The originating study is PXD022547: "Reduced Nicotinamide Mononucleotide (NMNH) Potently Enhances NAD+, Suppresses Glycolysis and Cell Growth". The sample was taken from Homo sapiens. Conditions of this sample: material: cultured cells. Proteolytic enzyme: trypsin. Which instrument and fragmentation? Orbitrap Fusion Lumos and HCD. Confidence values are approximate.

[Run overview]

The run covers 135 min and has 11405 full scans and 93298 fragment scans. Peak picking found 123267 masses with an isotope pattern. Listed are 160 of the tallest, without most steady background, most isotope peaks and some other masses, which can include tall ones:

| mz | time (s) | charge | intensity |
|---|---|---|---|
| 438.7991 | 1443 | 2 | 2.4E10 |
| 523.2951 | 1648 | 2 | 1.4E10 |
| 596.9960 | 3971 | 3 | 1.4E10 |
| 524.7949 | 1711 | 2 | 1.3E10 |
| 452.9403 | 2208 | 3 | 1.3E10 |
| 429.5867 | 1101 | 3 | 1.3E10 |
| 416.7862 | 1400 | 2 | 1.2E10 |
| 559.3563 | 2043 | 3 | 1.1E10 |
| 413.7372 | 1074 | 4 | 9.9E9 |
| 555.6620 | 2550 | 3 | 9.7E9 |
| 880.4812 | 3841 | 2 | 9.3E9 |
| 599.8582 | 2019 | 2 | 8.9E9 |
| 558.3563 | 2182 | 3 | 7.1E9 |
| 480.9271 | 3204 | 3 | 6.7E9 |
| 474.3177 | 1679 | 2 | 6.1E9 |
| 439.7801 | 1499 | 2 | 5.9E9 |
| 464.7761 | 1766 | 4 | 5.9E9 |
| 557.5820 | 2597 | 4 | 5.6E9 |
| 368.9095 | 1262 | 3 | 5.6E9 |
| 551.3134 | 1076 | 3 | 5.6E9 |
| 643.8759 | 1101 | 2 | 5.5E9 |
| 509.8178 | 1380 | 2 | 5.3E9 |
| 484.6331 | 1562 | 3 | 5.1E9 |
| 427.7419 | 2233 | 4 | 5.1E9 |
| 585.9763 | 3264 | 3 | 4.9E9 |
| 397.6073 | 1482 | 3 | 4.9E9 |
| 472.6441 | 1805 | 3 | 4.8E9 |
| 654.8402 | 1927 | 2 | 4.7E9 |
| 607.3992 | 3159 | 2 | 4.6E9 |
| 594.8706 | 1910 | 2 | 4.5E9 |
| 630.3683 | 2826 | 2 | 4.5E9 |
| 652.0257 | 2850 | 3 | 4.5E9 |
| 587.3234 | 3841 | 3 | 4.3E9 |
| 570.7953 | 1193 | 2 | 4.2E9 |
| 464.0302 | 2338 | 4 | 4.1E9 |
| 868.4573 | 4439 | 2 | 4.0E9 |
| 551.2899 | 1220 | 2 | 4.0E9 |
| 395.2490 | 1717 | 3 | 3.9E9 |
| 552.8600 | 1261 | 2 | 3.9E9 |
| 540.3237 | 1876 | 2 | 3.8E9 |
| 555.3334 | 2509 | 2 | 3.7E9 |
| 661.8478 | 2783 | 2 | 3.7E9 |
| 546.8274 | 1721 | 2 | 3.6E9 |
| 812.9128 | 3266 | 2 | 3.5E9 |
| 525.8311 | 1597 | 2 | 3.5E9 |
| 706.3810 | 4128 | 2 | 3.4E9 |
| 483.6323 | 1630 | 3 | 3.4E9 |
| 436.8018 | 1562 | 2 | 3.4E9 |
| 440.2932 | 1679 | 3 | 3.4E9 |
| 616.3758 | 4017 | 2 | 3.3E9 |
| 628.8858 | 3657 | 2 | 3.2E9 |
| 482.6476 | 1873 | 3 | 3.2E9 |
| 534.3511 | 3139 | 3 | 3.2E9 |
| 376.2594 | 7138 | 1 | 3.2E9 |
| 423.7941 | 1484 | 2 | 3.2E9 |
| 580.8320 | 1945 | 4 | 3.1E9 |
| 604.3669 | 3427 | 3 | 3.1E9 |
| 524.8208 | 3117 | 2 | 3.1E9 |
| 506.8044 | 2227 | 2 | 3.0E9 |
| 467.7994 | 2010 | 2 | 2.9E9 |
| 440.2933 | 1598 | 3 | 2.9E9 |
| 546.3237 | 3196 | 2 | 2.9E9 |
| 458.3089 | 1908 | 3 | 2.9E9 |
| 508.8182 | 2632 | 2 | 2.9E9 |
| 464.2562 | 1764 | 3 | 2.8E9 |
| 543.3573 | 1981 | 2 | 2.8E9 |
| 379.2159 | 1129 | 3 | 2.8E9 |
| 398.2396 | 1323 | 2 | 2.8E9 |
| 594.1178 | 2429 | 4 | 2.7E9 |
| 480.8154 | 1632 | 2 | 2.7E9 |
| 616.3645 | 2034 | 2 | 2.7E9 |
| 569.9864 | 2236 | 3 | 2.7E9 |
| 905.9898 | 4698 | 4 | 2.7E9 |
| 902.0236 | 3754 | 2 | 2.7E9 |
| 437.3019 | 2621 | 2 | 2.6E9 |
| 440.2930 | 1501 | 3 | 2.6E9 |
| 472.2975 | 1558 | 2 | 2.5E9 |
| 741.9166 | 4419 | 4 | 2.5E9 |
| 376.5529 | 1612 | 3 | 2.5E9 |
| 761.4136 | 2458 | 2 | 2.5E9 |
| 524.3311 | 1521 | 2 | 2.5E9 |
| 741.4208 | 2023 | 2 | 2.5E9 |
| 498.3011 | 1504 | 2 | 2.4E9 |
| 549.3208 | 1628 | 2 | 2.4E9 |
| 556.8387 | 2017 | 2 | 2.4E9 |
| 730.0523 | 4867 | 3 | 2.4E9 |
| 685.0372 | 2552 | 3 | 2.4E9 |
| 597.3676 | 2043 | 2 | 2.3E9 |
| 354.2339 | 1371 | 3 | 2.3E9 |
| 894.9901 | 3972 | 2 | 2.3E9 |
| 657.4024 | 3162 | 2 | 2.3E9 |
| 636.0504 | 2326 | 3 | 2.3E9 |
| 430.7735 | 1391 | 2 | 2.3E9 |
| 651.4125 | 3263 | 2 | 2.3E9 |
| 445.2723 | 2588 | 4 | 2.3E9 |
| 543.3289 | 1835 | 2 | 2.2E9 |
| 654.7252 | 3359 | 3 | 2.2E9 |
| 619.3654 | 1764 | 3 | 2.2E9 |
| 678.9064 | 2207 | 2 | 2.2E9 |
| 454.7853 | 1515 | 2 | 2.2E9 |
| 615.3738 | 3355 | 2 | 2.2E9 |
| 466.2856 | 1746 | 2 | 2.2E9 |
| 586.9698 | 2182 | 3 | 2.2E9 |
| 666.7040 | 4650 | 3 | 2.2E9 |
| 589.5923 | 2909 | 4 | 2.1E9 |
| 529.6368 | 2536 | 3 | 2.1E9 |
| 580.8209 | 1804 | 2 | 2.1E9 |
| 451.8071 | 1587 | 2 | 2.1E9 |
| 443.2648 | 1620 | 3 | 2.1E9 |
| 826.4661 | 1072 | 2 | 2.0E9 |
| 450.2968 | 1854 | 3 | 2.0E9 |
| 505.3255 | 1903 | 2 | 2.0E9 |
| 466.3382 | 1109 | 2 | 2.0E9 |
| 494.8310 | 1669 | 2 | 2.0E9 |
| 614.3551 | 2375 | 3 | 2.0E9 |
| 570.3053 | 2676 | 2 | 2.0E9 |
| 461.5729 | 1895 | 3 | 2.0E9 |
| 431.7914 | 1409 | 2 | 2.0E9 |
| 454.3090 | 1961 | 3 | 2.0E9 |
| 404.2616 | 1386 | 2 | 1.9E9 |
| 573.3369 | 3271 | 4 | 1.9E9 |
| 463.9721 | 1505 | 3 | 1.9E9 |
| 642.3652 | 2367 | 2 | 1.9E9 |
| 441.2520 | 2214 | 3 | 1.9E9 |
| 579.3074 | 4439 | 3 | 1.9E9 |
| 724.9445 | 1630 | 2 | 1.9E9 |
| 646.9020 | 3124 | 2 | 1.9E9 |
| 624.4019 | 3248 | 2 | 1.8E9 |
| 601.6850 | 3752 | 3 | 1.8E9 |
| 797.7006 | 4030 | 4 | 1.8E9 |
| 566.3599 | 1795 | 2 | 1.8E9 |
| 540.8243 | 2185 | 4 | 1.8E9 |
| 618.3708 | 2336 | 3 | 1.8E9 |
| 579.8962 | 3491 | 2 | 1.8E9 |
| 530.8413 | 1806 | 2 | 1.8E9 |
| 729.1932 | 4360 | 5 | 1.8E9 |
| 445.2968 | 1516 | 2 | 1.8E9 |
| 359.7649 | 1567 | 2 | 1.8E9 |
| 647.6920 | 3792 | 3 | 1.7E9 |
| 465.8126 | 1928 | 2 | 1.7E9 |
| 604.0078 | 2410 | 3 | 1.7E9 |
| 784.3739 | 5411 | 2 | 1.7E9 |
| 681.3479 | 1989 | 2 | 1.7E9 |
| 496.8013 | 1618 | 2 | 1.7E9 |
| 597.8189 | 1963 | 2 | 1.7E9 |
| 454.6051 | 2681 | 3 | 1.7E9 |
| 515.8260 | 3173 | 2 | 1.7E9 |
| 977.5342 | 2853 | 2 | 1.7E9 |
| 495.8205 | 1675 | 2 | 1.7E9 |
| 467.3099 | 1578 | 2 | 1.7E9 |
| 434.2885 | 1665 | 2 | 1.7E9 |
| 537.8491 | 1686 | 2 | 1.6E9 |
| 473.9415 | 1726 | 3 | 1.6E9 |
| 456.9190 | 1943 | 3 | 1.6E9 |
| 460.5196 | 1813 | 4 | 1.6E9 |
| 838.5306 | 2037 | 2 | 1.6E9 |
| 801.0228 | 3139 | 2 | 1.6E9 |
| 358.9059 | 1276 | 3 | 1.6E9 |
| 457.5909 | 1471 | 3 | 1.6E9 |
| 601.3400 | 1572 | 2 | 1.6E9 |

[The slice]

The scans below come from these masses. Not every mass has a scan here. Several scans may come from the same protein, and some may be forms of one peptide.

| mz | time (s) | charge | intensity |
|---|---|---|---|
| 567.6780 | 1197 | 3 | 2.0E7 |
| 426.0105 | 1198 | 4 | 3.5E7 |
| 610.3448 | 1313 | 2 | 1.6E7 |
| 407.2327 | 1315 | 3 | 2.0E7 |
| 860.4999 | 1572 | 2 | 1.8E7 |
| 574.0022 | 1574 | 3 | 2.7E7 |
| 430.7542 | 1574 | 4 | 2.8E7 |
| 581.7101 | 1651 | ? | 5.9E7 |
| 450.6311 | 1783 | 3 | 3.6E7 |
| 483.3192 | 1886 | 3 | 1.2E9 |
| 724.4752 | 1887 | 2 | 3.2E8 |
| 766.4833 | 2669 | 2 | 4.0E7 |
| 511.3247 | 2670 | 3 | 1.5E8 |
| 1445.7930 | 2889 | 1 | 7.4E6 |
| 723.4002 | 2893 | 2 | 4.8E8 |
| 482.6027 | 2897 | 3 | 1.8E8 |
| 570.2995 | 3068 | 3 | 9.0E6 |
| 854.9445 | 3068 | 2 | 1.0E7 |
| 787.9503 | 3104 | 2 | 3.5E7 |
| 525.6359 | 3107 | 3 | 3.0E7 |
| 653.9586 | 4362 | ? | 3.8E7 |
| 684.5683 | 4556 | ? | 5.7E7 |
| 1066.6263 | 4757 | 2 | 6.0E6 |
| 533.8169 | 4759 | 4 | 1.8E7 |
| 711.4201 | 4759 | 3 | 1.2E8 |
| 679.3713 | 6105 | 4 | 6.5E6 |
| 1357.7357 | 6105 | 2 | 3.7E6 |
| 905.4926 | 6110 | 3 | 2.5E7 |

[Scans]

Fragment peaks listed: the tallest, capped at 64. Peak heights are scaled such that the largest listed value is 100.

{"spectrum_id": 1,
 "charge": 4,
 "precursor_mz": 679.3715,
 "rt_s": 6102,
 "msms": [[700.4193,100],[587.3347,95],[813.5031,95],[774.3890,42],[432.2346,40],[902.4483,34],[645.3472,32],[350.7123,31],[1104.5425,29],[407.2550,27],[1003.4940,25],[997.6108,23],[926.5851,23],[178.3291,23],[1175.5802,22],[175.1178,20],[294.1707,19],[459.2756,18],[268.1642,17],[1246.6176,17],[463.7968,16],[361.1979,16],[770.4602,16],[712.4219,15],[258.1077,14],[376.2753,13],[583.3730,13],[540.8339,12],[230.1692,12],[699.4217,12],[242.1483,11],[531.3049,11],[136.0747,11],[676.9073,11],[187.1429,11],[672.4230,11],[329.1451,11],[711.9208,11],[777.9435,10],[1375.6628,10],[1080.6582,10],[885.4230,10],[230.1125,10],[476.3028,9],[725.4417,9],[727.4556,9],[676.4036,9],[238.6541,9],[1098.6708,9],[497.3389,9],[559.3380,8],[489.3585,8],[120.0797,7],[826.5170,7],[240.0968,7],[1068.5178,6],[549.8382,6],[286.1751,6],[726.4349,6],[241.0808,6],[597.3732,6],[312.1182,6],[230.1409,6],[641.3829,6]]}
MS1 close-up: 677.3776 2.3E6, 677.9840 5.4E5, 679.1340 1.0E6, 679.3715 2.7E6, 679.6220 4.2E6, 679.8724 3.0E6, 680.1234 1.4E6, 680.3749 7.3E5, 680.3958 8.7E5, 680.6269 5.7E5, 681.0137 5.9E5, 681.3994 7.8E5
Ion assignments:
- y1 +R, 175.1178
- y2 +W, 361.1979
- y3 +A, 432.2346
- y4 +V, 531.3049
- y5 +N, 645.3472
- y6 +E, 774.3890
- y7 +Q, 902.4483
- y8 +T, 1003.4940
- y9 +T, 1104.5425
- y10 +A, 1175.5802
- y11 +A, 1246.6176
- y12 +E, 1375.6628
- b2 +[TMT6plex]-TQ, 459.2756
- b3 +Q, 587.3347
- b4 +L, 700.4193
- b5 +L, 813.5031
- b6 +L, 926.5851
- b8 +AT, 1098.6708
- y7-NH3, 885.4230
- b8-H2O, 1080.6582
- a3, 559.3380
- a4, 672.4230
- int TQ, 230.1125
- int QE-H2O, 240.0968
- int QL, 242.1483
- int QE, 258.1077
- int LAT-H2O, 268.1642
- int LAT, 286.1751
- int QEA, 329.1451
- intact tag, 230.1692
Candidates:
* [TMT6plex]-TQQLLLATLQEAATTQENVAWR | 0.99
Source protein: Ubiquinol-cytochrome-c reductase complex assembly factor 3 (UQCC3, Q6UW78)

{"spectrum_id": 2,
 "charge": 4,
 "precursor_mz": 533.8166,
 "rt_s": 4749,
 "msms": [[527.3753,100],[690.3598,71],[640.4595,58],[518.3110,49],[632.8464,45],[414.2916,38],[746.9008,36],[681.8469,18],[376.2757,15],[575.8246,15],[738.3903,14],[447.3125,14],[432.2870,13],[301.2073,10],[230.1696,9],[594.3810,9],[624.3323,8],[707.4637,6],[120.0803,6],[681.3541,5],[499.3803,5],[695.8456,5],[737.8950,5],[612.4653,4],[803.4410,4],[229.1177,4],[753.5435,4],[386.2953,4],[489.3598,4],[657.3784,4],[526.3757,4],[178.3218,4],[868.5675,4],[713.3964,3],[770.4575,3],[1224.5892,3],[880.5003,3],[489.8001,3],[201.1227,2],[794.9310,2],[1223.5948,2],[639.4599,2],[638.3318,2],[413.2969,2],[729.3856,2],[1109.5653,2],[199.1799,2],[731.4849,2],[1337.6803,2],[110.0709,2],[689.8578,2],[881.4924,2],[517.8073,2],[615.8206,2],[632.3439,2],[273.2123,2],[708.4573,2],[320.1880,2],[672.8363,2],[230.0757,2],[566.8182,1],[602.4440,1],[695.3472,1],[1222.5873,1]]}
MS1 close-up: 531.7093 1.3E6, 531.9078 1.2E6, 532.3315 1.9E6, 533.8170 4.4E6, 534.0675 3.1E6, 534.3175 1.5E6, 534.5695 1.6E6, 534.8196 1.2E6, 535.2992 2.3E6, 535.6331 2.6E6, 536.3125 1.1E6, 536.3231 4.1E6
Ion assignments:
- y1 +K[TMT6plex], 376.2757
- y2 +A, 447.3125
- y3 +F, 594.3810
- y4 +L, 707.4637
- y5²⁺ +R, 432.2870
- y6²⁺ +D, 489.8001
- y7²⁺ +G, 518.3110
- y8²⁺ +D, 575.8246
- y9²⁺ +N, 632.8464
- y10²⁺ +D, 690.3598
- y11²⁺ +L, 746.9008
- y12²⁺ +I, 803.4410
- b1 +[TMT6plex]-A, 301.2073
- b2 +I, 414.2916
- b3 +L, 527.3753
- b4 +I, 640.4595
- b5 +L, 753.5435
- b6 +D, 868.5675
- b11²⁺, 713.3964
- y8-H2O²⁺, 566.8182
- y9-NH3²⁺, 624.3323
- y10-H2O²⁺, 681.3541
- y10-NH3²⁺, 681.8469
- y11-H2O²⁺, 737.8950
- y11-NH3²⁺, 738.3903
- y12-NH3²⁺, 794.9310
- a1, 273.2123
- a2, 386.2953
- a3, 499.3803
- a4, 612.4653
- int LD-CO, 201.1227
- int LD, 229.1177
- int DN, 230.0757
- imm. F, 120.0803
- intact tag, 230.1696
Candidates:
* [TMT6plex]-AILILDNDGDRLFAK[TMT6plex] | 0.99
Source protein: Coatomer subunit zeta-1 (COPZ1, P61923)

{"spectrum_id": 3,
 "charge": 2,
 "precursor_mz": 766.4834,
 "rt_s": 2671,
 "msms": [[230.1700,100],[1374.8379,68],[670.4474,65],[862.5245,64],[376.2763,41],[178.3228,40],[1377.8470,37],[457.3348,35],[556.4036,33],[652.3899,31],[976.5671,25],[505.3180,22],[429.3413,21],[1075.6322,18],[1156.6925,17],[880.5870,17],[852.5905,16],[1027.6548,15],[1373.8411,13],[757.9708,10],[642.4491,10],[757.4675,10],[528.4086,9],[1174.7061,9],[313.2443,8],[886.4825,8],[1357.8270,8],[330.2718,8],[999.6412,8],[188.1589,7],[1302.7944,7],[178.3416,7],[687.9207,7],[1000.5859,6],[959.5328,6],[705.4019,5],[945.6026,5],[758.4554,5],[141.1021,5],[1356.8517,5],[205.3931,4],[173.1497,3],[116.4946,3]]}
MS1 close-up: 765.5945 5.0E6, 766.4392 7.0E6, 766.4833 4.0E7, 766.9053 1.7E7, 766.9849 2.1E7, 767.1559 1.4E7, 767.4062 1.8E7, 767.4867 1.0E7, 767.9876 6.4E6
Ion assignments:
- y1 +K[TMT6plex], 376.2763
- y2 +E, 505.3180
- y3 +F, 652.3899
- y5 +PL, 862.5245
- y6 +N, 976.5671
- y7 +V, 1075.6322
- y8 +V, 1174.7061
- b2 +K[TMT6plex]V, 457.3348
- b3 +V, 556.4036
- b4 +N, 670.4474
- b6 +PL, 880.5870
- b7 +F, 1027.6548
- b8 +E, 1156.6925
- y6-NH3, 959.5328
- a1, 330.2718
- a2, 429.3413
- a3, 528.4086
- a4, 642.4491
- a6, 852.5905
- precursor-NH3²⁺, 757.9708
- intact tag, 230.1700
Candidates:
* K[TMT6plex]VVNPLFEK[TMT6plex] | 0.75
* [TMT6plex]-KVVNPLFEK[TMT6plex] | 0.20
Too few site-determining ions to place the modification firmly.
Source protein: Large ribosomal subunit protein eL8 (RPL7A, P62424)

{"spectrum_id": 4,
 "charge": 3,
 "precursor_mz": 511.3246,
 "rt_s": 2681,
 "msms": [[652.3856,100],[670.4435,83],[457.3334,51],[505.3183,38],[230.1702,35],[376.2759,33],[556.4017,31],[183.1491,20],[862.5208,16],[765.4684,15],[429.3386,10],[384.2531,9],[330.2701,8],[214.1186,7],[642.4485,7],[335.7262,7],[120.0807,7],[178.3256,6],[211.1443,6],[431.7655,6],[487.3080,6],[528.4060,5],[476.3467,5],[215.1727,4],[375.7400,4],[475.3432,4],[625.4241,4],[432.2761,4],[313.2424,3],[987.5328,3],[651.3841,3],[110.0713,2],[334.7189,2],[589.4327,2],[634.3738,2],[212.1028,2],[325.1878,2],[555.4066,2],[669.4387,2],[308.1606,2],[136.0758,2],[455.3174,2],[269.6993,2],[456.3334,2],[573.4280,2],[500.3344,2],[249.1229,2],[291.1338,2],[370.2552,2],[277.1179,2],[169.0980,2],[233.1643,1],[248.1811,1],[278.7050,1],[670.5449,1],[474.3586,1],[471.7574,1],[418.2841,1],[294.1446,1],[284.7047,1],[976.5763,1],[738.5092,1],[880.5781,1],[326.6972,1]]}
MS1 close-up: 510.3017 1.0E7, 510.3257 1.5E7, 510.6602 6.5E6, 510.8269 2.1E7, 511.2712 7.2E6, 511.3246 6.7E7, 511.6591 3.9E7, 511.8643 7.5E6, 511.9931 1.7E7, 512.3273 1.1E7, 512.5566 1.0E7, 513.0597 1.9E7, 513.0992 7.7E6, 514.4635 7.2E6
Ion assignments:
- y1 +K[TMT6plex], 376.2759
- y2 +E, 505.3183
- y3 +F, 652.3856
- y3²⁺, 326.6972
- y4 +L, 765.4684
- y5 +P, 862.5208
- y5²⁺, 431.7655
- b2 +K[TMT6plex]V, 457.3334
- b3 +V, 556.4017
- b3²⁺, 278.7050
- b4 +N, 670.4435
- b4²⁺, 335.7262
- b5²⁺ +P, 384.2531
- b6 +L, 880.5781
- y2-H2O, 487.3080
- y3-H2O, 634.3738
- b3-H2O²⁺, 269.6993
- b5-NH3²⁺, 375.7400
- a1, 330.2701
- a2, 429.3386
- a3, 528.4060
- a4, 642.4485
- int PL-CO, 183.1491
- int PL, 211.1443
- int NP, 212.1028
- int VN, 214.1186
- int FE-CO, 249.1229
- int FE, 277.1179
- int NPL, 325.1878
- imm. F, 120.0807
- intact tag, 230.1702
Candidates:
* K[TMT6plex]VVNPLFEK[TMT6plex] | 0.90
Source protein: Large ribosomal subunit protein eL8 (RPL7A, P62424)

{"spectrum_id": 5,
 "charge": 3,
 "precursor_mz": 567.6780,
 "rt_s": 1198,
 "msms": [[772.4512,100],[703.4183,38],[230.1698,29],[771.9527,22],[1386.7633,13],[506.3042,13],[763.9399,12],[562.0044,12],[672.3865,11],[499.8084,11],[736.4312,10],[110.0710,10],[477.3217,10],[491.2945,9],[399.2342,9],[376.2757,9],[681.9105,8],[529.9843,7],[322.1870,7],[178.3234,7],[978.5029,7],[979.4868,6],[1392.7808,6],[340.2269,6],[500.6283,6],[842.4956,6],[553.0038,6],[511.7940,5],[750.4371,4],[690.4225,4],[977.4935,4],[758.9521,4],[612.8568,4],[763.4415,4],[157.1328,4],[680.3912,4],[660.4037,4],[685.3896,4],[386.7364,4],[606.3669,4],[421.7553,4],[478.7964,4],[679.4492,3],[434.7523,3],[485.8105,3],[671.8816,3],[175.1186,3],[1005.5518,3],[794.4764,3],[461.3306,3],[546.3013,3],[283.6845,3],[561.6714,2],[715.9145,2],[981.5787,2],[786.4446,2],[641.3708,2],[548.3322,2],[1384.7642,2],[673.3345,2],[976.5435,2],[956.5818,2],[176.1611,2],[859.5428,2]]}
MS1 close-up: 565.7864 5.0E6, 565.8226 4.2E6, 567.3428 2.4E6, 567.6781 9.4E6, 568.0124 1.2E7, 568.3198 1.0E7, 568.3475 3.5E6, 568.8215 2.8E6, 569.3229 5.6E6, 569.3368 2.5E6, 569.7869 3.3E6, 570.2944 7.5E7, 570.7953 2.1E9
Ion assignments:
- y1 +K[TMT6plex], 376.2757
- y2 +T, 477.3217
- y3 +E, 606.3669
- y4 +P, 703.4183
- y6²⁺ +YR, 511.7940
- y7²⁺ +K[TMT6plex], 690.4225
- y8²⁺ +H, 758.9521
- y8³⁺, 506.3042
- y9²⁺ +A, 794.4764
- y9³⁺, 529.9843
- b3 +LAH, 322.1870
- b4 +K[TMT6plex], 679.4492
- b4²⁺, 340.2269
- b5 +Y, 842.4956
- b5²⁺, 421.7553
- b6²⁺ +R, 499.8084
- b7²⁺ +P, 548.3322
- b8²⁺ +E, 612.8568
- y6-NH3, 1005.5518
- y7-NH3²⁺, 681.9105
- y8-NH3²⁺, 750.4371
- b6-NH3, 981.5787
- b6-NH3²⁺, 491.2945
- a2, 157.1328
- precursor-H2O³⁺, 561.6714
- precursor-NH3³⁺, 562.0044
- imm. H, 110.0710
- intact tag, 230.1698
Candidates:
* LAHK[TMT6plex]YRPETK[TMT6plex] | 0.99
Source protein: Large ribosomal subunit protein eL8 (RPL7A, P62424)

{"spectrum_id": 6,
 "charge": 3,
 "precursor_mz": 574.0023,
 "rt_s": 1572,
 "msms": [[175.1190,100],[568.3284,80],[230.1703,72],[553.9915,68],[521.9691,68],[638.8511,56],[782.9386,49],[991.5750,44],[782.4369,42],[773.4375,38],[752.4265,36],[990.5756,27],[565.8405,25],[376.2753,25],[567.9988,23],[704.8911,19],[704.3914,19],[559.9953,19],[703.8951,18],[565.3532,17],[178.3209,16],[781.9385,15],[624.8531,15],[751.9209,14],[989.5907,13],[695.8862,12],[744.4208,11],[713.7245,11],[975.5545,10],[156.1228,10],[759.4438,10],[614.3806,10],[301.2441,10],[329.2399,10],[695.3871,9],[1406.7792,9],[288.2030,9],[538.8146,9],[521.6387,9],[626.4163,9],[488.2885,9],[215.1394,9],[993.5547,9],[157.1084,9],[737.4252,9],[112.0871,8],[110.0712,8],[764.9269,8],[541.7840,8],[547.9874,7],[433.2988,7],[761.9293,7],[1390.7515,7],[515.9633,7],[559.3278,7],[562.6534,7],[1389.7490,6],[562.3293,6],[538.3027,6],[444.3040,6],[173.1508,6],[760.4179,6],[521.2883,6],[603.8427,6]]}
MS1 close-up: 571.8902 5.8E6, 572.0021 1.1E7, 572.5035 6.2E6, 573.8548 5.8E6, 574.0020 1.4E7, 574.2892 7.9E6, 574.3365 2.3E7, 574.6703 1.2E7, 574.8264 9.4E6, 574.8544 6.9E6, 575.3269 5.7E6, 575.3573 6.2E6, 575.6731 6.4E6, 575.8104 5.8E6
Ion assignments:
- y1 +R, 175.1190
- y3 +IR, 444.3040
- b1 +[TMT6plex]-V, 329.2399
- b4 +C[Carbamidomethyl]K[TMT6plex]E, 975.5545
- b4²⁺, 488.2885
- b5²⁺ +T, 538.8146
- b7²⁺ +AE, 638.8511
- b8²⁺ +I, 695.3871
- b9²⁺ +R, 773.4375
- y1-H2O, 157.1084
- b9-NH3²⁺, 764.9269
- a1, 301.2441
- precursor-H2O³⁺, 567.9988
- precursor-NH3³⁺, 568.3284
- imm. R-NH3, 112.0871
- intact tag, 230.1703
- b8²⁺ iso1, 695.8862
Candidates:
* [TMT6plex]-VC[Carbamidomethyl]K[TMT6plex]ETAEIRR | 0.98
Source protein: Large ribosomal subunit protein bL32m (MRPL32, Q9BYC8)

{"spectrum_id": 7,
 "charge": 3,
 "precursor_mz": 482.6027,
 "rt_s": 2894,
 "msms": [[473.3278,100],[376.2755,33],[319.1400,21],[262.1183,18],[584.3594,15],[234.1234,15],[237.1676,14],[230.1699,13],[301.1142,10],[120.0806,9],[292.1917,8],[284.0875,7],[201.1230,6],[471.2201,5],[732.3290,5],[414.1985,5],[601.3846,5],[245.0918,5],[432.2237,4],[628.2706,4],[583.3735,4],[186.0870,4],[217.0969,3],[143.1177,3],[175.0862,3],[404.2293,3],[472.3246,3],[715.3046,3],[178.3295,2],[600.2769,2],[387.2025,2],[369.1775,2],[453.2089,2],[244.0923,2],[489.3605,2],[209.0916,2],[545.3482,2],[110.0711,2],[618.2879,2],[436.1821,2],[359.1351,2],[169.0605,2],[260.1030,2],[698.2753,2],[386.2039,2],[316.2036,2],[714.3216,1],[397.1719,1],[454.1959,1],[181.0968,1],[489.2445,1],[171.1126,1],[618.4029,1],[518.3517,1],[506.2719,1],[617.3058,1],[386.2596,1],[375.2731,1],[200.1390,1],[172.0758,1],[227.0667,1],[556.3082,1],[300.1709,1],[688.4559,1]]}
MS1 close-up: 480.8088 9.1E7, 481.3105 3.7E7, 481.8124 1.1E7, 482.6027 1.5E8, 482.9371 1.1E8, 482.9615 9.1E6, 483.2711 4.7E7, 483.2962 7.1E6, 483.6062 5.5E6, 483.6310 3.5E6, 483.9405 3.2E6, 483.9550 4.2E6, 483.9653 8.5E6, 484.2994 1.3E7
Ion assignments:
- y1 +K[TMT6plex], 376.2755
- y2 +P, 473.3278
- y2²⁺, 237.1676
- y3 +Q, 601.3846
- b2 +NF, 262.1183
- b3 +G, 319.1400
- b4 +I, 432.2237
- b5 +G, 489.2445
- b6 +Q, 617.3058
- b7 +D, 732.3290
- y3-H2O, 583.3735
- y3-NH3, 584.3594
- b2-NH3, 245.0918
- b6-NH3, 600.2769
- b7-H2O, 714.3216
- b7-NH3, 715.3046
- a2, 234.1234
- a4, 404.2293
- int GI-CO, 143.1177
- int GI, 171.1126
- int GQ, 186.0870
- int QD, 244.0923
- int GQD, 301.1142
- int IGQD, 414.1985
- imm. F, 120.0806
- intact tag, 230.1699
Candidates:
* NFGIGQDIQPK[TMT6plex] | 0.99
Source protein: Large ribosomal subunit protein eL8 (RPL7A, P62424)

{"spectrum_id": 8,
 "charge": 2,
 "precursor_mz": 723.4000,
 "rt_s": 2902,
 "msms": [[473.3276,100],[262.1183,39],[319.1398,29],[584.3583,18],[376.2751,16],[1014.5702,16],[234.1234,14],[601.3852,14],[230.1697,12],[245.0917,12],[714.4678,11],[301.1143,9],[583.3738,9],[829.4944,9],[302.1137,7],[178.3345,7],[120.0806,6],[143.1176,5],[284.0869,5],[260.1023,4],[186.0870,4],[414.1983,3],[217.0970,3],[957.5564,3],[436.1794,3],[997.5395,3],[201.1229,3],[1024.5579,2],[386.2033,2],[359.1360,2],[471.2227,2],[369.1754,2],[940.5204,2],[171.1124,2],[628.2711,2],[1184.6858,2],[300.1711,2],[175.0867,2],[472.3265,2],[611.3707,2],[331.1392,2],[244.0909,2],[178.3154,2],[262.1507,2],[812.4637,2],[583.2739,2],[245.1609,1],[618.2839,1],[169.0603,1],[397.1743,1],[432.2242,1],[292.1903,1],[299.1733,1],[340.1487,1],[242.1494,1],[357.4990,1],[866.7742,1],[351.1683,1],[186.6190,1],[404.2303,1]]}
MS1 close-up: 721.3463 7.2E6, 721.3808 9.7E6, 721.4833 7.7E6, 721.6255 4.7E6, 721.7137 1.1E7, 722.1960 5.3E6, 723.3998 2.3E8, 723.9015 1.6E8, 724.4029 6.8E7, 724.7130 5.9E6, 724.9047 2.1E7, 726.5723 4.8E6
The same neutral mass as scan 7, at another charge and at about the same time. The peaks in common include scan 7's b2, b3, b4, y1, y2 and y3.
Ion assignments:
- y1 +K[TMT6plex], 376.2751
- y2 +P, 473.3276
- y3 +Q, 601.3852
- y4 +I, 714.4678
- y5 +D, 829.4944
- y6 +Q, 957.5564
- y7 +G, 1014.5702
- y9 +GI, 1184.6858
- b2 +NF, 262.1183
- b3 +G, 319.1398
- b4 +I, 432.2242
- y3-H2O, 583.3738
- y3-NH3, 584.3583
- y5-NH3, 812.4637
- y6-NH3, 940.5204
- b2-NH3, 245.0917
- b3-NH3, 302.1137
- a2, 234.1234
- a4, 404.2303
- int GI-CO, 143.1176
- int GI, 171.1124
- int GQ, 186.0870
- int IQ, 242.1494
- int QD, 244.0909
- int IGQ, 299.1733
- int GQD, 301.1143
- int IGQD, 414.1983
- imm. F, 120.0806
- intact tag, 230.1697
Candidates:
* NFGIGQDIQPK[TMT6plex] | 0.99
Source protein: Large ribosomal subunit protein eL8 (RPL7A, P62424)

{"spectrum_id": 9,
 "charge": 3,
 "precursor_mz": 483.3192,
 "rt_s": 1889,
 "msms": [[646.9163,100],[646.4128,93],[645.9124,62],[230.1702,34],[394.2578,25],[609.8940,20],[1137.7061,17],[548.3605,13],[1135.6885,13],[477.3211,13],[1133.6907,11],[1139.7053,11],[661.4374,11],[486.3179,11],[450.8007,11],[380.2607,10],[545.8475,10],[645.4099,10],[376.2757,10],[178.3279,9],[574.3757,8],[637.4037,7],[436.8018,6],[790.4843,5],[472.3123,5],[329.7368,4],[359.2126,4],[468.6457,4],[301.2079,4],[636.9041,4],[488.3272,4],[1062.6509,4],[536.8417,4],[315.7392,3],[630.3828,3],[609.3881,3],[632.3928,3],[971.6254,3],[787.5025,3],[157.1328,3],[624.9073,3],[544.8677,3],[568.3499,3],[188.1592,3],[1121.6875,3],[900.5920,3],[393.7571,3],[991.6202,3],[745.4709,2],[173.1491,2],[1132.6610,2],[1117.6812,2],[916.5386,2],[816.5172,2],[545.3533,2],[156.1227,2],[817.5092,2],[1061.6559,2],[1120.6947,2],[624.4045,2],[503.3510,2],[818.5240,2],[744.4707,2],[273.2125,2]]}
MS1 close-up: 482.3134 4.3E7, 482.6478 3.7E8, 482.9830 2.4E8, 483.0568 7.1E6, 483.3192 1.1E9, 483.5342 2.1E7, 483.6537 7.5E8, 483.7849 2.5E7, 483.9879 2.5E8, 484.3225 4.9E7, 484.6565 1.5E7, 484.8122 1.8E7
Ion assignments:
- y1 +K[TMT6plex], 376.2757
- y2 +T, 477.3211
- y3 +A, 548.3605
- y4 +L, 661.4374
- y5 +E, 790.4843
- y6²⁺ +K[TMT6plex], 574.3757
- b1 +[TMT6plex]-A, 301.2079
- b2²⁺ +K[TMT6plex], 329.7368
- b3 +E, 787.5025
- b3²⁺, 394.2578
- b4 +L, 900.5920
- b4²⁺, 450.8007
- b5 +A, 971.6254
- b5²⁺, 486.3179
- b6²⁺ +T, 536.8417
- a1, 273.2125
- intact tag, 230.1702
Candidates:
* [TMT6plex]-AK[TMT6plex]ELATK[TMT6plex] | 0.99
Source protein: Large ribosomal subunit protein eL8 (RPL7A, P62424)

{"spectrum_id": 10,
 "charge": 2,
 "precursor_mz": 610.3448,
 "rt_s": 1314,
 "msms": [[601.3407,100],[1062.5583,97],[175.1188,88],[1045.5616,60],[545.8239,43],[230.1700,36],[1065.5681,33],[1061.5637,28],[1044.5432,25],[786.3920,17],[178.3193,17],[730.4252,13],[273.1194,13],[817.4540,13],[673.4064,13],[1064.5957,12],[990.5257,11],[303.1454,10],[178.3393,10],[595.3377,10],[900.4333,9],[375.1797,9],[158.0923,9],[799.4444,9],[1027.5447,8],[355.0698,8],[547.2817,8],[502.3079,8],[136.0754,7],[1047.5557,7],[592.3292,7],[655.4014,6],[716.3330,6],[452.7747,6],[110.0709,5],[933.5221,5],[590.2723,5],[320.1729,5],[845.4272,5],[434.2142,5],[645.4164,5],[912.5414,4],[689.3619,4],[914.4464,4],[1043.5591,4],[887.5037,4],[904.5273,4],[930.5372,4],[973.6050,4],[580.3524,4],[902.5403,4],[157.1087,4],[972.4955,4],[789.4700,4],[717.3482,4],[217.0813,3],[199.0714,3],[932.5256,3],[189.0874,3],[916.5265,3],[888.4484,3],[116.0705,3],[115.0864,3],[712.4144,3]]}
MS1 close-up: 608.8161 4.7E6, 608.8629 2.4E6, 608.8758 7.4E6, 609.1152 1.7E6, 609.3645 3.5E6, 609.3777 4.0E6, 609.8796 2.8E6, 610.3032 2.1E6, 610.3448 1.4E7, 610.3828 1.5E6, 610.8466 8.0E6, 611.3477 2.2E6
Ion assignments:
- y1 +R, 175.1188
- y5, 547.2817
- y6 +K[TMT6plex], 904.5273
- y6²⁺, 452.7747
- y7²⁺ +V, 502.3079
- y8²⁺ +S, 545.8239
- b2 +ES, 217.0813
- b4 +VK[TMT6plex], 673.4064
- b5 +G, 730.4252
- b6 +S, 817.4540
- b7 +L, 930.5372
- b8 +D, 1045.5616
- y1-H2O, 157.1087
- y1-NH3, 158.0923
- y2-NH3, 273.1194
- y6-NH3, 887.5037
- b2-H2O, 199.0714
- b4-H2O, 655.4014
- b5-H2O, 712.4144
- b6-H2O, 799.4444
- b7-H2O, 912.5414
- b8-H2O, 1027.5447
- a2, 189.0874
- a6, 789.4700
- precursor-H2O²⁺, 601.3407
- intact tag, 230.1700
Candidates:
* ESVK[TMT6plex]GSLDR | 0.99
Source protein: DCN1-like protein 1 (DCUN1D1, Q96GG9)

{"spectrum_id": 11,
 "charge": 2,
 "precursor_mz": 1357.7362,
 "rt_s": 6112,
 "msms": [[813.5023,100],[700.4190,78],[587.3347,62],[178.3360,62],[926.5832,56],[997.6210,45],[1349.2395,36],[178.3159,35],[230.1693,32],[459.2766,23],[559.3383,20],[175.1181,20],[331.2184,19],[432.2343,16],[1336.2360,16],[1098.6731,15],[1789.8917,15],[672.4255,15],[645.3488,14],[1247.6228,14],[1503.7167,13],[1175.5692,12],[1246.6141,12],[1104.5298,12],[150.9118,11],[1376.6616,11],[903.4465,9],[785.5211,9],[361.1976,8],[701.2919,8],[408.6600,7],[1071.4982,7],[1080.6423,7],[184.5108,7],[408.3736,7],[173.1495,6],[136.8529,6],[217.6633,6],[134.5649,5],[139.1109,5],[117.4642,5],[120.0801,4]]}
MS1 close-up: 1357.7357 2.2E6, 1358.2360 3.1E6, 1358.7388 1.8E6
Same neutral mass as scan 1, in a different charge state and at about the same time. The peaks in common include scan 1's b8, y1, y2, y3, y5, y9, y10 and y11.
Ion assignments:
- y1 +R, 175.1181
- y2 +W, 361.1976
- y3 +A, 432.2343
- y5 +NV, 645.3488
- y9, 1104.5298
- y10 +A, 1175.5692
- y11 +A, 1246.6141
- y13 +QE, 1503.7167
- b1 +[TMT6plex]-T, 331.2184
- b2 +Q, 459.2766
- b3 +Q, 587.3347
- b4 +L, 700.4190
- b5 +L, 813.5023
- b6 +L, 926.5832
- b7 +A, 997.6210
- b8 +T, 1098.6731
- a3, 559.3383
- a4, 672.4255
- intact tag, 230.1693
- y11 iso1, 1247.6228
Candidates:
* [TMT6plex]-TQQLLLATLQEAATTQENVAWR | 0.99
Source protein: Ubiquinol-cytochrome-c reductase complex assembly factor 3 (UQCC3, Q6UW78)

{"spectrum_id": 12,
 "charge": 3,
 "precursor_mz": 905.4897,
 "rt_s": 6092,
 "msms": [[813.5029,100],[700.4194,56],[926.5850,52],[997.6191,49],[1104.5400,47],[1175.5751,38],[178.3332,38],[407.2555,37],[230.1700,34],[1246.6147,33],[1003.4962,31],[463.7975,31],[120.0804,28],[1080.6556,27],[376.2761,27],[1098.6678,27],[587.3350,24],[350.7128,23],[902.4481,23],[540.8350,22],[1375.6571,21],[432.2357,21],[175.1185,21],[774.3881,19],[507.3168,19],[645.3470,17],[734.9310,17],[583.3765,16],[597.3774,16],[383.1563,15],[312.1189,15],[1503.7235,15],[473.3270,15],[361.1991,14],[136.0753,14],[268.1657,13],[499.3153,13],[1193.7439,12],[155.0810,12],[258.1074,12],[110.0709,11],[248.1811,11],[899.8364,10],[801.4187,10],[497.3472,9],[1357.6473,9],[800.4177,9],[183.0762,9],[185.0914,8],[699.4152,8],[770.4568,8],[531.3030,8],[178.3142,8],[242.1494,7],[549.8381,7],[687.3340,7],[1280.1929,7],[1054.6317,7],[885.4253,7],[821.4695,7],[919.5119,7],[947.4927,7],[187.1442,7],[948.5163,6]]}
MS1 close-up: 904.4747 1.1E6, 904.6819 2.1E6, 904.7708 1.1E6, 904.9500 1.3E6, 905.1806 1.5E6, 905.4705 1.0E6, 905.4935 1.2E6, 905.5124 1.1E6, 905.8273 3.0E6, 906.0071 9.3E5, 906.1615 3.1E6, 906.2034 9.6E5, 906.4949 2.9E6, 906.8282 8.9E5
The same neutral mass as scan 1, in a different charge state and at about the same time. The peaks in common include that scan's y5, y6, y7, y8, y9, y10, y11 and y12.
Ion assignments:
- y1 +R, 175.1185
- y2 +W, 361.1991
- y3 +A, 432.2357
- y4 +V, 531.3030
- y5 +N, 645.3470
- y6 +E, 774.3881
- y7 +Q, 902.4481
- y8 +T, 1003.4962
- y9 +T, 1104.5400
- y10 +A, 1175.5751
- y11 +A, 1246.6147
- y12 +E, 1375.6571
- y13 +Q, 1503.7235
- b3 +[TMT6plex]-TQQ, 587.3350
- b4 +L, 700.4194
- b5 +L, 813.5029
- b6 +L, 926.5850
- b7 +A, 997.6191
- b8 +T, 1098.6678
- y7-NH3, 885.4253
- y12-H2O, 1357.6473
- b8-H2O, 1080.6556
- b9-H2O, 1193.7439
- int QL, 242.1494
- int QE, 258.1074
- intact tag, 230.1700
Candidates:
* [TMT6plex]-TQQLLLATLQEAATTQENVAWR | 0.99
Source protein: Ubiquinol-cytochrome-c reductase complex assembly factor 3 (UQCC3, Q6UW78)

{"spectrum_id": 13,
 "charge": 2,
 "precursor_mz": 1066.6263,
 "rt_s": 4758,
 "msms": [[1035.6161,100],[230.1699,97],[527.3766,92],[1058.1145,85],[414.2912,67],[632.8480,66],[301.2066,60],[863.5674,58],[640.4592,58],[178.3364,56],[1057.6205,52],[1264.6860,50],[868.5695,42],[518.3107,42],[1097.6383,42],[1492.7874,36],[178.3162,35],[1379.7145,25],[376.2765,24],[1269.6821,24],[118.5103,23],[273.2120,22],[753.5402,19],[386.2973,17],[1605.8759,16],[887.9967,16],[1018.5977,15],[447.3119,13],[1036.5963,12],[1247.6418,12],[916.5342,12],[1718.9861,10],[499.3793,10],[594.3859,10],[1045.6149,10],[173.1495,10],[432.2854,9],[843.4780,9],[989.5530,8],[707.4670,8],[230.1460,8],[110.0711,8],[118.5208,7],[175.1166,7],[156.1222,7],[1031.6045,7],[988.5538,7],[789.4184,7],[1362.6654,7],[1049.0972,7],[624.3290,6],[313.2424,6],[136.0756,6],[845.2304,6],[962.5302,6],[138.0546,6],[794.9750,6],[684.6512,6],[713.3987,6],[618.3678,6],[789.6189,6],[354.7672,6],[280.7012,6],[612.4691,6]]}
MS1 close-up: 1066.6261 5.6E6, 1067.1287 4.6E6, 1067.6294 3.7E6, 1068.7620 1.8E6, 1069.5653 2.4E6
The same neutral mass as scan 2, at another charge and at about the same time. Shared peaks include that scan's b6, b11²⁺, y1, y2, y3, y4, y7²⁺ and y9²⁺.
Ion assignments:
- y1 +K[TMT6plex], 376.2765
- y2 +A, 447.3119
- y3 +F, 594.3859
- y4 +L, 707.4670
- y5 +R, 863.5674
- y7 +GD, 1035.6161
- y7²⁺, 518.3107
- y9 +ND, 1264.6860
- y9²⁺, 632.8480
- y10 +D, 1379.7145
- y11 +L, 1492.7874
- y12 +I, 1605.8759
- y13 +L, 1718.9861
- y14²⁺ +I, 916.5342
- b1 +[TMT6plex]-A, 301.2066
- b2 +I, 414.2912
- b3 +L, 527.3766
- b4 +I, 640.4592
- b5 +L, 753.5402
- b6 +D, 868.5695
- b8 +ND, 1097.6383
- b10 +GD, 1269.6821
- b11²⁺ +R, 713.3987
- b13²⁺ +LF, 843.4780
- y7-NH3, 1018.5977
- y9-NH3, 1247.6418
- y9-NH3²⁺, 624.3290
- a1, 273.2120
- a2, 386.2973
- a3, 499.3793
- a4, 612.4691
- precursor-H2O²⁺, 1057.6205
- precursor-NH3²⁺, 1058.1145
- intact tag, 230.1699
Candidates:
* [TMT6plex]-AILILDNDGDRLFAK[TMT6plex] | 0.99
Source protein: Coatomer subunit zeta-1 (COPZ1, P61923)

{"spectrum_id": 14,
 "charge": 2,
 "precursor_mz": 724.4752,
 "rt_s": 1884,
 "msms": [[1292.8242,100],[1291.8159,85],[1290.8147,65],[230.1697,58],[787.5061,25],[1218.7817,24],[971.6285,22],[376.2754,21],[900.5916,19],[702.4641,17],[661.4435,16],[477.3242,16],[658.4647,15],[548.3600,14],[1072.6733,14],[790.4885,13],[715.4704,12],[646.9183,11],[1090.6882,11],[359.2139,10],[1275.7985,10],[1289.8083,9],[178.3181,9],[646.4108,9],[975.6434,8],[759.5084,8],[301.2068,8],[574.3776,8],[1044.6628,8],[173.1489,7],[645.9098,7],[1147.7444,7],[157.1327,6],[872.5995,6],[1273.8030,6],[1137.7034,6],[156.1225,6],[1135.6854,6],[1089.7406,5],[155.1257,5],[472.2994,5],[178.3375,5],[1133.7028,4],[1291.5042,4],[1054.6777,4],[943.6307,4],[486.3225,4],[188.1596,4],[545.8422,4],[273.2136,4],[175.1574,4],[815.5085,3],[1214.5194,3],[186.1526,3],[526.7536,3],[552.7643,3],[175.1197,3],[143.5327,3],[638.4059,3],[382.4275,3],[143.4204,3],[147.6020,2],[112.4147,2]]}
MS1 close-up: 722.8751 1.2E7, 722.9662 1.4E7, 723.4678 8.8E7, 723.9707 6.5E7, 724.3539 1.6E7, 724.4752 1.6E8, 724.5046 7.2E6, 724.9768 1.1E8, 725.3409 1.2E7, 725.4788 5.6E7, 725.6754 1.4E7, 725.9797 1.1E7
The same neutral mass as scan 9, at another charge and at about the same time. Shared peaks include scan 9's b5, b5²⁺, y1, y2, y3, y4, y5 and y6²⁺.
Ion assignments:
- y1 +K[TMT6plex], 376.2754
- y2 +T, 477.3242
- y3 +A, 548.3600
- y4 +L, 661.4435
- y5 +E, 790.4885
- y6 +K[TMT6plex], 1147.7444
- y6²⁺, 574.3776
- b1 +[TMT6plex]-A, 301.2068
- b2 +K[TMT6plex], 658.4647
- b3 +E, 787.5061
- b4 +L, 900.5916
- b5 +A, 971.6285
- b5²⁺, 486.3225
- b6 +T, 1072.6733
- a1, 273.2136
- a3, 759.5084
- a4, 872.5995
- a5, 943.6307
- precursor-H2O²⁺, 715.4704
- intact tag, 230.1697
Candidates:
* [TMT6plex]-AK[TMT6plex]ELATK[TMT6plex] | 0.99
Source protein: Large ribosomal subunit protein eL8 (RPL7A, P62424)

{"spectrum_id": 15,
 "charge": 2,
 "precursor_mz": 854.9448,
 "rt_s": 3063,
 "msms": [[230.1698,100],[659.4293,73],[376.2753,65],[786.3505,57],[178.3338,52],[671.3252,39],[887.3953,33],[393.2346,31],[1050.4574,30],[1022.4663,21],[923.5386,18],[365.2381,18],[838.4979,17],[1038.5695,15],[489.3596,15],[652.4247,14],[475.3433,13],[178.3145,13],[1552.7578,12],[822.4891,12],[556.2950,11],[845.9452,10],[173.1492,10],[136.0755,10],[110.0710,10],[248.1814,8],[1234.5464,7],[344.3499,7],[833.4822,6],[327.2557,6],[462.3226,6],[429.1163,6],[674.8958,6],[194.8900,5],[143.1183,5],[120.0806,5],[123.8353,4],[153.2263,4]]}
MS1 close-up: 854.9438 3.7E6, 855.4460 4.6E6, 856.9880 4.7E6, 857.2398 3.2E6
Ion assignments:
- y1 +K[TMT6plex], 376.2753
- y2 +V, 475.3433
- y4 +PS, 659.4293
- y5 +Y, 822.4891
- y6 +T, 923.5386
- y7 +D, 1038.5695
- b1 +[TMT6plex]-Y, 393.2346
- b2 +Y, 556.2950
- b3 +D, 671.3252
- b4 +D, 786.3505
- b5 +T, 887.3953
- b6 +Y, 1050.4574
- b8 +PS, 1234.5464
- a1, 365.2381
- a6, 1022.4663
- precursor-H2O²⁺, 845.9452
- imm. Y, 136.0755
- intact tag, 230.1698
Candidates:
* [TMT6plex]-YYDDTYPSVK[TMT6plex] | 0.99
Source protein: Coatomer subunit zeta-1 (COPZ1, P61923)

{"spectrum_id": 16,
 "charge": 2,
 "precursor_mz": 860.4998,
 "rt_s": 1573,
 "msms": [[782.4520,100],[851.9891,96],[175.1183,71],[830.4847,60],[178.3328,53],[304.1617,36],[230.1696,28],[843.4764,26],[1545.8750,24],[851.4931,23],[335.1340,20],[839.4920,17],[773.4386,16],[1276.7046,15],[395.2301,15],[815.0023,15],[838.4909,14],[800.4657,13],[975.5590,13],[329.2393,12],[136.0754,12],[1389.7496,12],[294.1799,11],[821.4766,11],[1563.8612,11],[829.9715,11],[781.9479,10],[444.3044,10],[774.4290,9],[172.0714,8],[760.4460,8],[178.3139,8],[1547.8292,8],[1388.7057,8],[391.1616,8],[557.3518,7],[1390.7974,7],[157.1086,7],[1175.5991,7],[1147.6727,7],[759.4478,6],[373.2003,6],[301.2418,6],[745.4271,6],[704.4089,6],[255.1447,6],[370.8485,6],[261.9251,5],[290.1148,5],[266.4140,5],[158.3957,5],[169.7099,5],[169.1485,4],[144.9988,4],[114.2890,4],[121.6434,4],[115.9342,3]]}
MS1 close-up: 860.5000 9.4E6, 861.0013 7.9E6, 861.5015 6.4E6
Same neutral mass as scan 6, in a different charge state and at about the same time. The peaks in common include scan 6's b1, b4, b9²⁺, y1 and y3.
Ion assignments:
- y1 +R, 175.1183
- y3 +IR, 444.3044
- y6 +TAE, 745.4271
- b1 +[TMT6plex]-V, 329.2393
- b4 +C[Carbamidomethyl]K[TMT6plex]E, 975.5590
- b6 +TA, 1147.6727
- b7 +E, 1276.7046
- b9 +IR, 1545.8750
- b9²⁺, 773.4386
- y1-H2O, 157.1086
- a1, 301.2418
- precursor-H2O²⁺, 851.4931
- precursor-NH3²⁺, 851.9891
- intact tag, 230.1696
Candidates:
* [TMT6plex]-VC[Carbamidomethyl]K[TMT6plex]ETAEIRR | 0.95
Source protein: Large ribosomal subunit protein bL32m (MRPL32, Q9BYC8)

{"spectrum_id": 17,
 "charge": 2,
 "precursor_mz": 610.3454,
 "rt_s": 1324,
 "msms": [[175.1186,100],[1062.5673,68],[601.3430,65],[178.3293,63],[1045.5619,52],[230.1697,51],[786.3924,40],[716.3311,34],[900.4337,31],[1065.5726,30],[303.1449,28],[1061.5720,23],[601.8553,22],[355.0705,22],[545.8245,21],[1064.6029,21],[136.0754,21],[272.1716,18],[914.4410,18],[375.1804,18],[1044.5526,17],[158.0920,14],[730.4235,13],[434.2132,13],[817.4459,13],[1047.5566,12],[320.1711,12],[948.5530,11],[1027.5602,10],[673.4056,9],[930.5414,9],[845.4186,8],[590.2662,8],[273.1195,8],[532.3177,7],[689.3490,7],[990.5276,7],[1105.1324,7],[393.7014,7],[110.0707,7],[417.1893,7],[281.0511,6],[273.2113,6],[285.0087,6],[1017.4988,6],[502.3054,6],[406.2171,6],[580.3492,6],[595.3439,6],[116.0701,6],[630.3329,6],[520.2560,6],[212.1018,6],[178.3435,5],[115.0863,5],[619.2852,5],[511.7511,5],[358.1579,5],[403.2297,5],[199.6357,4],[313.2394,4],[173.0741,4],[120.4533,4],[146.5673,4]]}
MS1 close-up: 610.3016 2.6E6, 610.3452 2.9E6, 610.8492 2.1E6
The same precursor as scan 10 and at about the same time. Shared peaks include scan 10's b4, b5, b6, b7, b8, y1, y7²⁺ and y8²⁺.
Ion assignments:
- y1 +R, 175.1186
- y3 +LD, 403.2297
- y7²⁺, 502.3054
- y8²⁺ +S, 545.8245
- b4, 673.4056
- b5 +G, 730.4235
- b6 +S, 817.4459
- b7 +L, 930.5414
- b8 +D, 1045.5619
- y1-NH3, 158.0920
- y2-NH3, 273.1195
- b8-H2O, 1027.5602
- precursor-H2O²⁺, 601.3430
- intact tag, 230.1697
Candidates:
* ESVK[TMT6plex]GSLDR | 0.99
Source protein: DCN1-like protein 1 (DCUN1D1, Q96GG9)

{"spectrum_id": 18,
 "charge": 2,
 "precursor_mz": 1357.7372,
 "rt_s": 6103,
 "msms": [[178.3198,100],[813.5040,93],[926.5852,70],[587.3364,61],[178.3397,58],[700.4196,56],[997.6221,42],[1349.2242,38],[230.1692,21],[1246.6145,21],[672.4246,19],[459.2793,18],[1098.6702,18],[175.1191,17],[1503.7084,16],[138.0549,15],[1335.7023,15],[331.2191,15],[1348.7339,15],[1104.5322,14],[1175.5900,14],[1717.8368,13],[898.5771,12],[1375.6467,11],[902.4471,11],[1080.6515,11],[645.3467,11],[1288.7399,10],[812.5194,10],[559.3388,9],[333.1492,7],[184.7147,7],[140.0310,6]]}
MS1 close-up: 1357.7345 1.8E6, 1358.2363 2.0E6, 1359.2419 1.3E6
Same precursor as scan 11 and at about the same time. Recurring here: scan 11's b7, b8, y1, y5, y9, y10, y11 and y13.
Ion assignments:
- y1 +R, 175.1191
- y5, 645.3467
- y7 +QE, 902.4471
- y9 +TT, 1104.5322
- y10 +A, 1175.5900
- y11 +A, 1246.6145
- y12 +E, 1375.6467
- y13 +Q, 1503.7084
- y15 +TL, 1717.8368
- b1 +[TMT6plex]-T, 331.2191
- b2 +Q, 459.2793
- b3 +Q, 587.3364
- b4 +L, 700.4196
- b5 +L, 813.5040
- b6 +L, 926.5852
- b7 +A, 997.6221
- b8 +T, 1098.6702
- b8-H2O, 1080.6515
- a3, 559.3388
- a4, 672.4246
- precursor-H2O²⁺, 1348.7339
- precursor-NH3²⁺, 1349.2242
- intact tag, 230.1692
Candidates:
* [TMT6plex]-TQQLLLATLQEAATTQENVAWR | 0.99
Source protein: Ubiquinol-cytochrome-c reductase complex assembly factor 3 (UQCC3, Q6UW78)

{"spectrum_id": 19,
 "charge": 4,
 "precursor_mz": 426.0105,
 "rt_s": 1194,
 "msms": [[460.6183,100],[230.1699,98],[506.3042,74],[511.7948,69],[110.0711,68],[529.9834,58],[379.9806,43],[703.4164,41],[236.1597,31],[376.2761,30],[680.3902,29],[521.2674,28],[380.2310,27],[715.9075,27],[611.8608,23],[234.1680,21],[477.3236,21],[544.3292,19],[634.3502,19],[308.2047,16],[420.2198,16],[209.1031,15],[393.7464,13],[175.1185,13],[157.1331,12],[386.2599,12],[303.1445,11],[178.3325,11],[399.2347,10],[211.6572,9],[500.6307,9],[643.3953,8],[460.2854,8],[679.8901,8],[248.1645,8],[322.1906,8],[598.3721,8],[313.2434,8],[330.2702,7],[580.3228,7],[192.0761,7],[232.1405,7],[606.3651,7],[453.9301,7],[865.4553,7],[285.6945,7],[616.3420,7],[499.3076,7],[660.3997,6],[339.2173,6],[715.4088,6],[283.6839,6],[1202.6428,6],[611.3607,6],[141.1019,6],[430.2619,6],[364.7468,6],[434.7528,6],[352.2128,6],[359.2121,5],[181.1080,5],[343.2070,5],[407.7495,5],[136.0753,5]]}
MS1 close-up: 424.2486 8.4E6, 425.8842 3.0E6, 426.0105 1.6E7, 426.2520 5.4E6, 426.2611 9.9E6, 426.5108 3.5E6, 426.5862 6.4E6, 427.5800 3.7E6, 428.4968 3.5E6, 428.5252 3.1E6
Same neutral mass as scan 5, in a different charge state and at about the same time. Recurring here: scan 5's b3, y1, y2, y3, y4, y6²⁺, y8³⁺ and y9³⁺.
Ion assignments:
- y1 +K[TMT6plex], 376.2761
- y2 +T, 477.3236
- y3 +E, 606.3651
- y4 +P, 703.4164
- y4²⁺, 352.2128
- y5²⁺ +R, 430.2619
- y6²⁺ +Y, 511.7948
- y7³⁺ +K[TMT6plex], 460.6183
- y8³⁺ +H, 506.3042
- y8⁴⁺, 379.9806
- y9³⁺ +A, 529.9834
- b3 +LAH, 322.1906
- y4-H2O²⁺, 343.2070
- a2, 157.1331
- int AH-CO, 181.1080
- int AH, 209.1031
- imm. H, 110.0711
- imm. Y, 136.0753
- intact tag, 230.1699
- y8⁴⁺ iso1, 380.2310
Candidates:
* LAHK[TMT6plex]YRPETK[TMT6plex] | 0.99
Source protein: Large ribosomal subunit protein eL8 (RPL7A, P62424)

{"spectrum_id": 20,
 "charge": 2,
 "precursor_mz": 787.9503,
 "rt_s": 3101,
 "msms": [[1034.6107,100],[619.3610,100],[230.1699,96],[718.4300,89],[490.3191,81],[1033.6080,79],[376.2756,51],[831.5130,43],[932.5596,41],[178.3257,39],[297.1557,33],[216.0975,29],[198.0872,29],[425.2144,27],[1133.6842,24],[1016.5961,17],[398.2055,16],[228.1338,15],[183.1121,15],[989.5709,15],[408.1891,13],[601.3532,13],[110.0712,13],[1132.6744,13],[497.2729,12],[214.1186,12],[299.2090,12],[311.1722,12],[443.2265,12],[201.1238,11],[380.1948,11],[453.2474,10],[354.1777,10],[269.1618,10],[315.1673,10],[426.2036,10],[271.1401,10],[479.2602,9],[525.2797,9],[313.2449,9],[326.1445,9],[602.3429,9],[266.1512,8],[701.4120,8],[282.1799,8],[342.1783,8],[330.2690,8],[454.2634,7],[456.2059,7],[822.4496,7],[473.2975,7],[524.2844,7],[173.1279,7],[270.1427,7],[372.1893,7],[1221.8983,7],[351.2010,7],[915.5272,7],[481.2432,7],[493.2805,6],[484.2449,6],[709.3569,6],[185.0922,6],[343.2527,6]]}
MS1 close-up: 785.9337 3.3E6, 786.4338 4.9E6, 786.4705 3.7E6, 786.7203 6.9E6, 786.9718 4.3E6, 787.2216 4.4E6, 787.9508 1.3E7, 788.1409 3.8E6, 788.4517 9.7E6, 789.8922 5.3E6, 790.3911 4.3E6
Ion assignments:
- y1 +K[TMT6plex], 376.2756
- y2 +N, 490.3191
- y3 +E, 619.3610
- y4 +V, 718.4300
- y5 +L, 831.5130
- y6 +T, 932.5596
- y7 +T, 1033.6080
- y8 +V, 1132.6744
- b3 +AGV, 228.1338
- b4 +N, 342.1783
- b5 +T, 443.2265
- y3-H2O, 601.3532
- y6-NH3, 915.5272
- b5-H2O, 425.2144
- b6-H2O, 524.2844
- int TV-CO, 173.1279
- int TV-H2O, 183.1121
- int NT-H2O, 198.0872
- int TV, 201.1238
- int VN, 214.1186
- int NT, 216.0975
- int GVN, 271.1401
- int VNT-H2O, 297.1557
- int VNT, 315.1673
- int GVNT, 372.1893
- intact tag, 230.1699
- y7 iso1, 1034.6107
Candidates:
* AGVNTVTTLVENK[TMT6plex] | 0.99
Source protein: Large ribosomal subunit protein eL8 (RPL7A, P62424)

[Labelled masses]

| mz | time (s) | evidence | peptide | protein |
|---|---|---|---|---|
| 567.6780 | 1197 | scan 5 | LAHK[TMT6plex]YRPETK[TMT6plex] | RPL7A |
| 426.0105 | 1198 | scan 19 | LAHK[TMT6plex]YRPETK[TMT6plex] | RPL7A |
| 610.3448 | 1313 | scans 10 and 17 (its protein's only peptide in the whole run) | ESVK[TMT6plex]GSLDR | DCUN1D1 (rests on one peptide) |
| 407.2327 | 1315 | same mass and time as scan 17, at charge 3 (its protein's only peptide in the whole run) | ESVK[TMT6plex]GSLDR | DCUN1D1 (rests on one peptide) |
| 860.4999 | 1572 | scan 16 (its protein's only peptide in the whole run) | [TMT6plex]-VC[Carbamidomethyl]K[TMT6plex]ETAEIRR | MRPL32 (rests on one peptide) |
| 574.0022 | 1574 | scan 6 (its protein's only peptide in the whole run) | [TMT6plex]-VC[Carbamidomethyl]K[TMT6plex]ETAEIRR | MRPL32 (rests on one peptide) |
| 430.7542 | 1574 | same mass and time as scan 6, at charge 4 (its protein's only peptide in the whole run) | [TMT6plex]-VC[Carbamidomethyl]K[TMT6plex]ETAEIRR | MRPL32 (rests on one peptide) |
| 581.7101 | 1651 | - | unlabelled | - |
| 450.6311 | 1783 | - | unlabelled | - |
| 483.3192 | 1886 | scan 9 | [TMT6plex]-AK[TMT6plex]ELATK[TMT6plex] | RPL7A |
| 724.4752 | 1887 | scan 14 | [TMT6plex]-AK[TMT6plex]ELATK[TMT6plex] | RPL7A |
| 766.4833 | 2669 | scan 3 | K[TMT6plex]VVNPLFEK[TMT6plex] (site uncertain) | RPL7A |
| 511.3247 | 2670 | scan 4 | K[TMT6plex]VVNPLFEK[TMT6plex] | RPL7A |
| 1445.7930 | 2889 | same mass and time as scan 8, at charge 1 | NFGIGQDIQPK[TMT6plex] | RPL7A |
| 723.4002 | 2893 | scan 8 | NFGIGQDIQPK[TMT6plex] | RPL7A |
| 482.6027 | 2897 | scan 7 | NFGIGQDIQPK[TMT6plex] | RPL7A |
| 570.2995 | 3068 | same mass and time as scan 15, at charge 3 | [TMT6plex]-YYDDTYPSVK[TMT6plex] | COPZ1 |
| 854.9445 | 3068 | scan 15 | [TMT6plex]-YYDDTYPSVK[TMT6plex] | COPZ1 |
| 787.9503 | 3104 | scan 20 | AGVNTVTTLVENK[TMT6plex] | RPL7A |
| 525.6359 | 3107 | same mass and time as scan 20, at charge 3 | AGVNTVTTLVENK[TMT6plex] | RPL7A |
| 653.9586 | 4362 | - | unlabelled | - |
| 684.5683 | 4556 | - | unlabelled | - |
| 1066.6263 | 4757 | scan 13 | [TMT6plex]-AILILDNDGDRLFAK[TMT6plex] | COPZ1 |
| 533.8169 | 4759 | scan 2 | [TMT6plex]-AILILDNDGDRLFAK[TMT6plex] | COPZ1 |
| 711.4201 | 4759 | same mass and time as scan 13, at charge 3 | [TMT6plex]-AILILDNDGDRLFAK[TMT6plex] | COPZ1 |
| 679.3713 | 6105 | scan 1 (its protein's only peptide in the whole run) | [TMT6plex]-TQQLLLATLQEAATTQENVAWR | UQCC3 (rests on one peptide) |
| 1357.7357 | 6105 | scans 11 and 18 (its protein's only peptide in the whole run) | [TMT6plex]-TQQLLLATLQEAATTQENVAWR | UQCC3 (rests on one peptide) |
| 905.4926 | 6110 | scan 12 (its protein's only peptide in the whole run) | [TMT6plex]-TQQLLLATLQEAATTQENVAWR | UQCC3 (rests on one peptide) |

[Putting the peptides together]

- Scans 2, 13 and 15: 2 peptides of Coatomer subunit zeta-1 (COPZ1, P61923). These scans cover residues 15-39 of its 177 residues.
- Scans 3, 4, 5, 7, 8, 9, 14, 19 and 20: 5 peptides of Large ribosomal subunit protein eL8 (RPL7A, P62424). These scans cover residues 26-34, 38-48, 98-107, 138-150 and 258-264 of its 266 residues.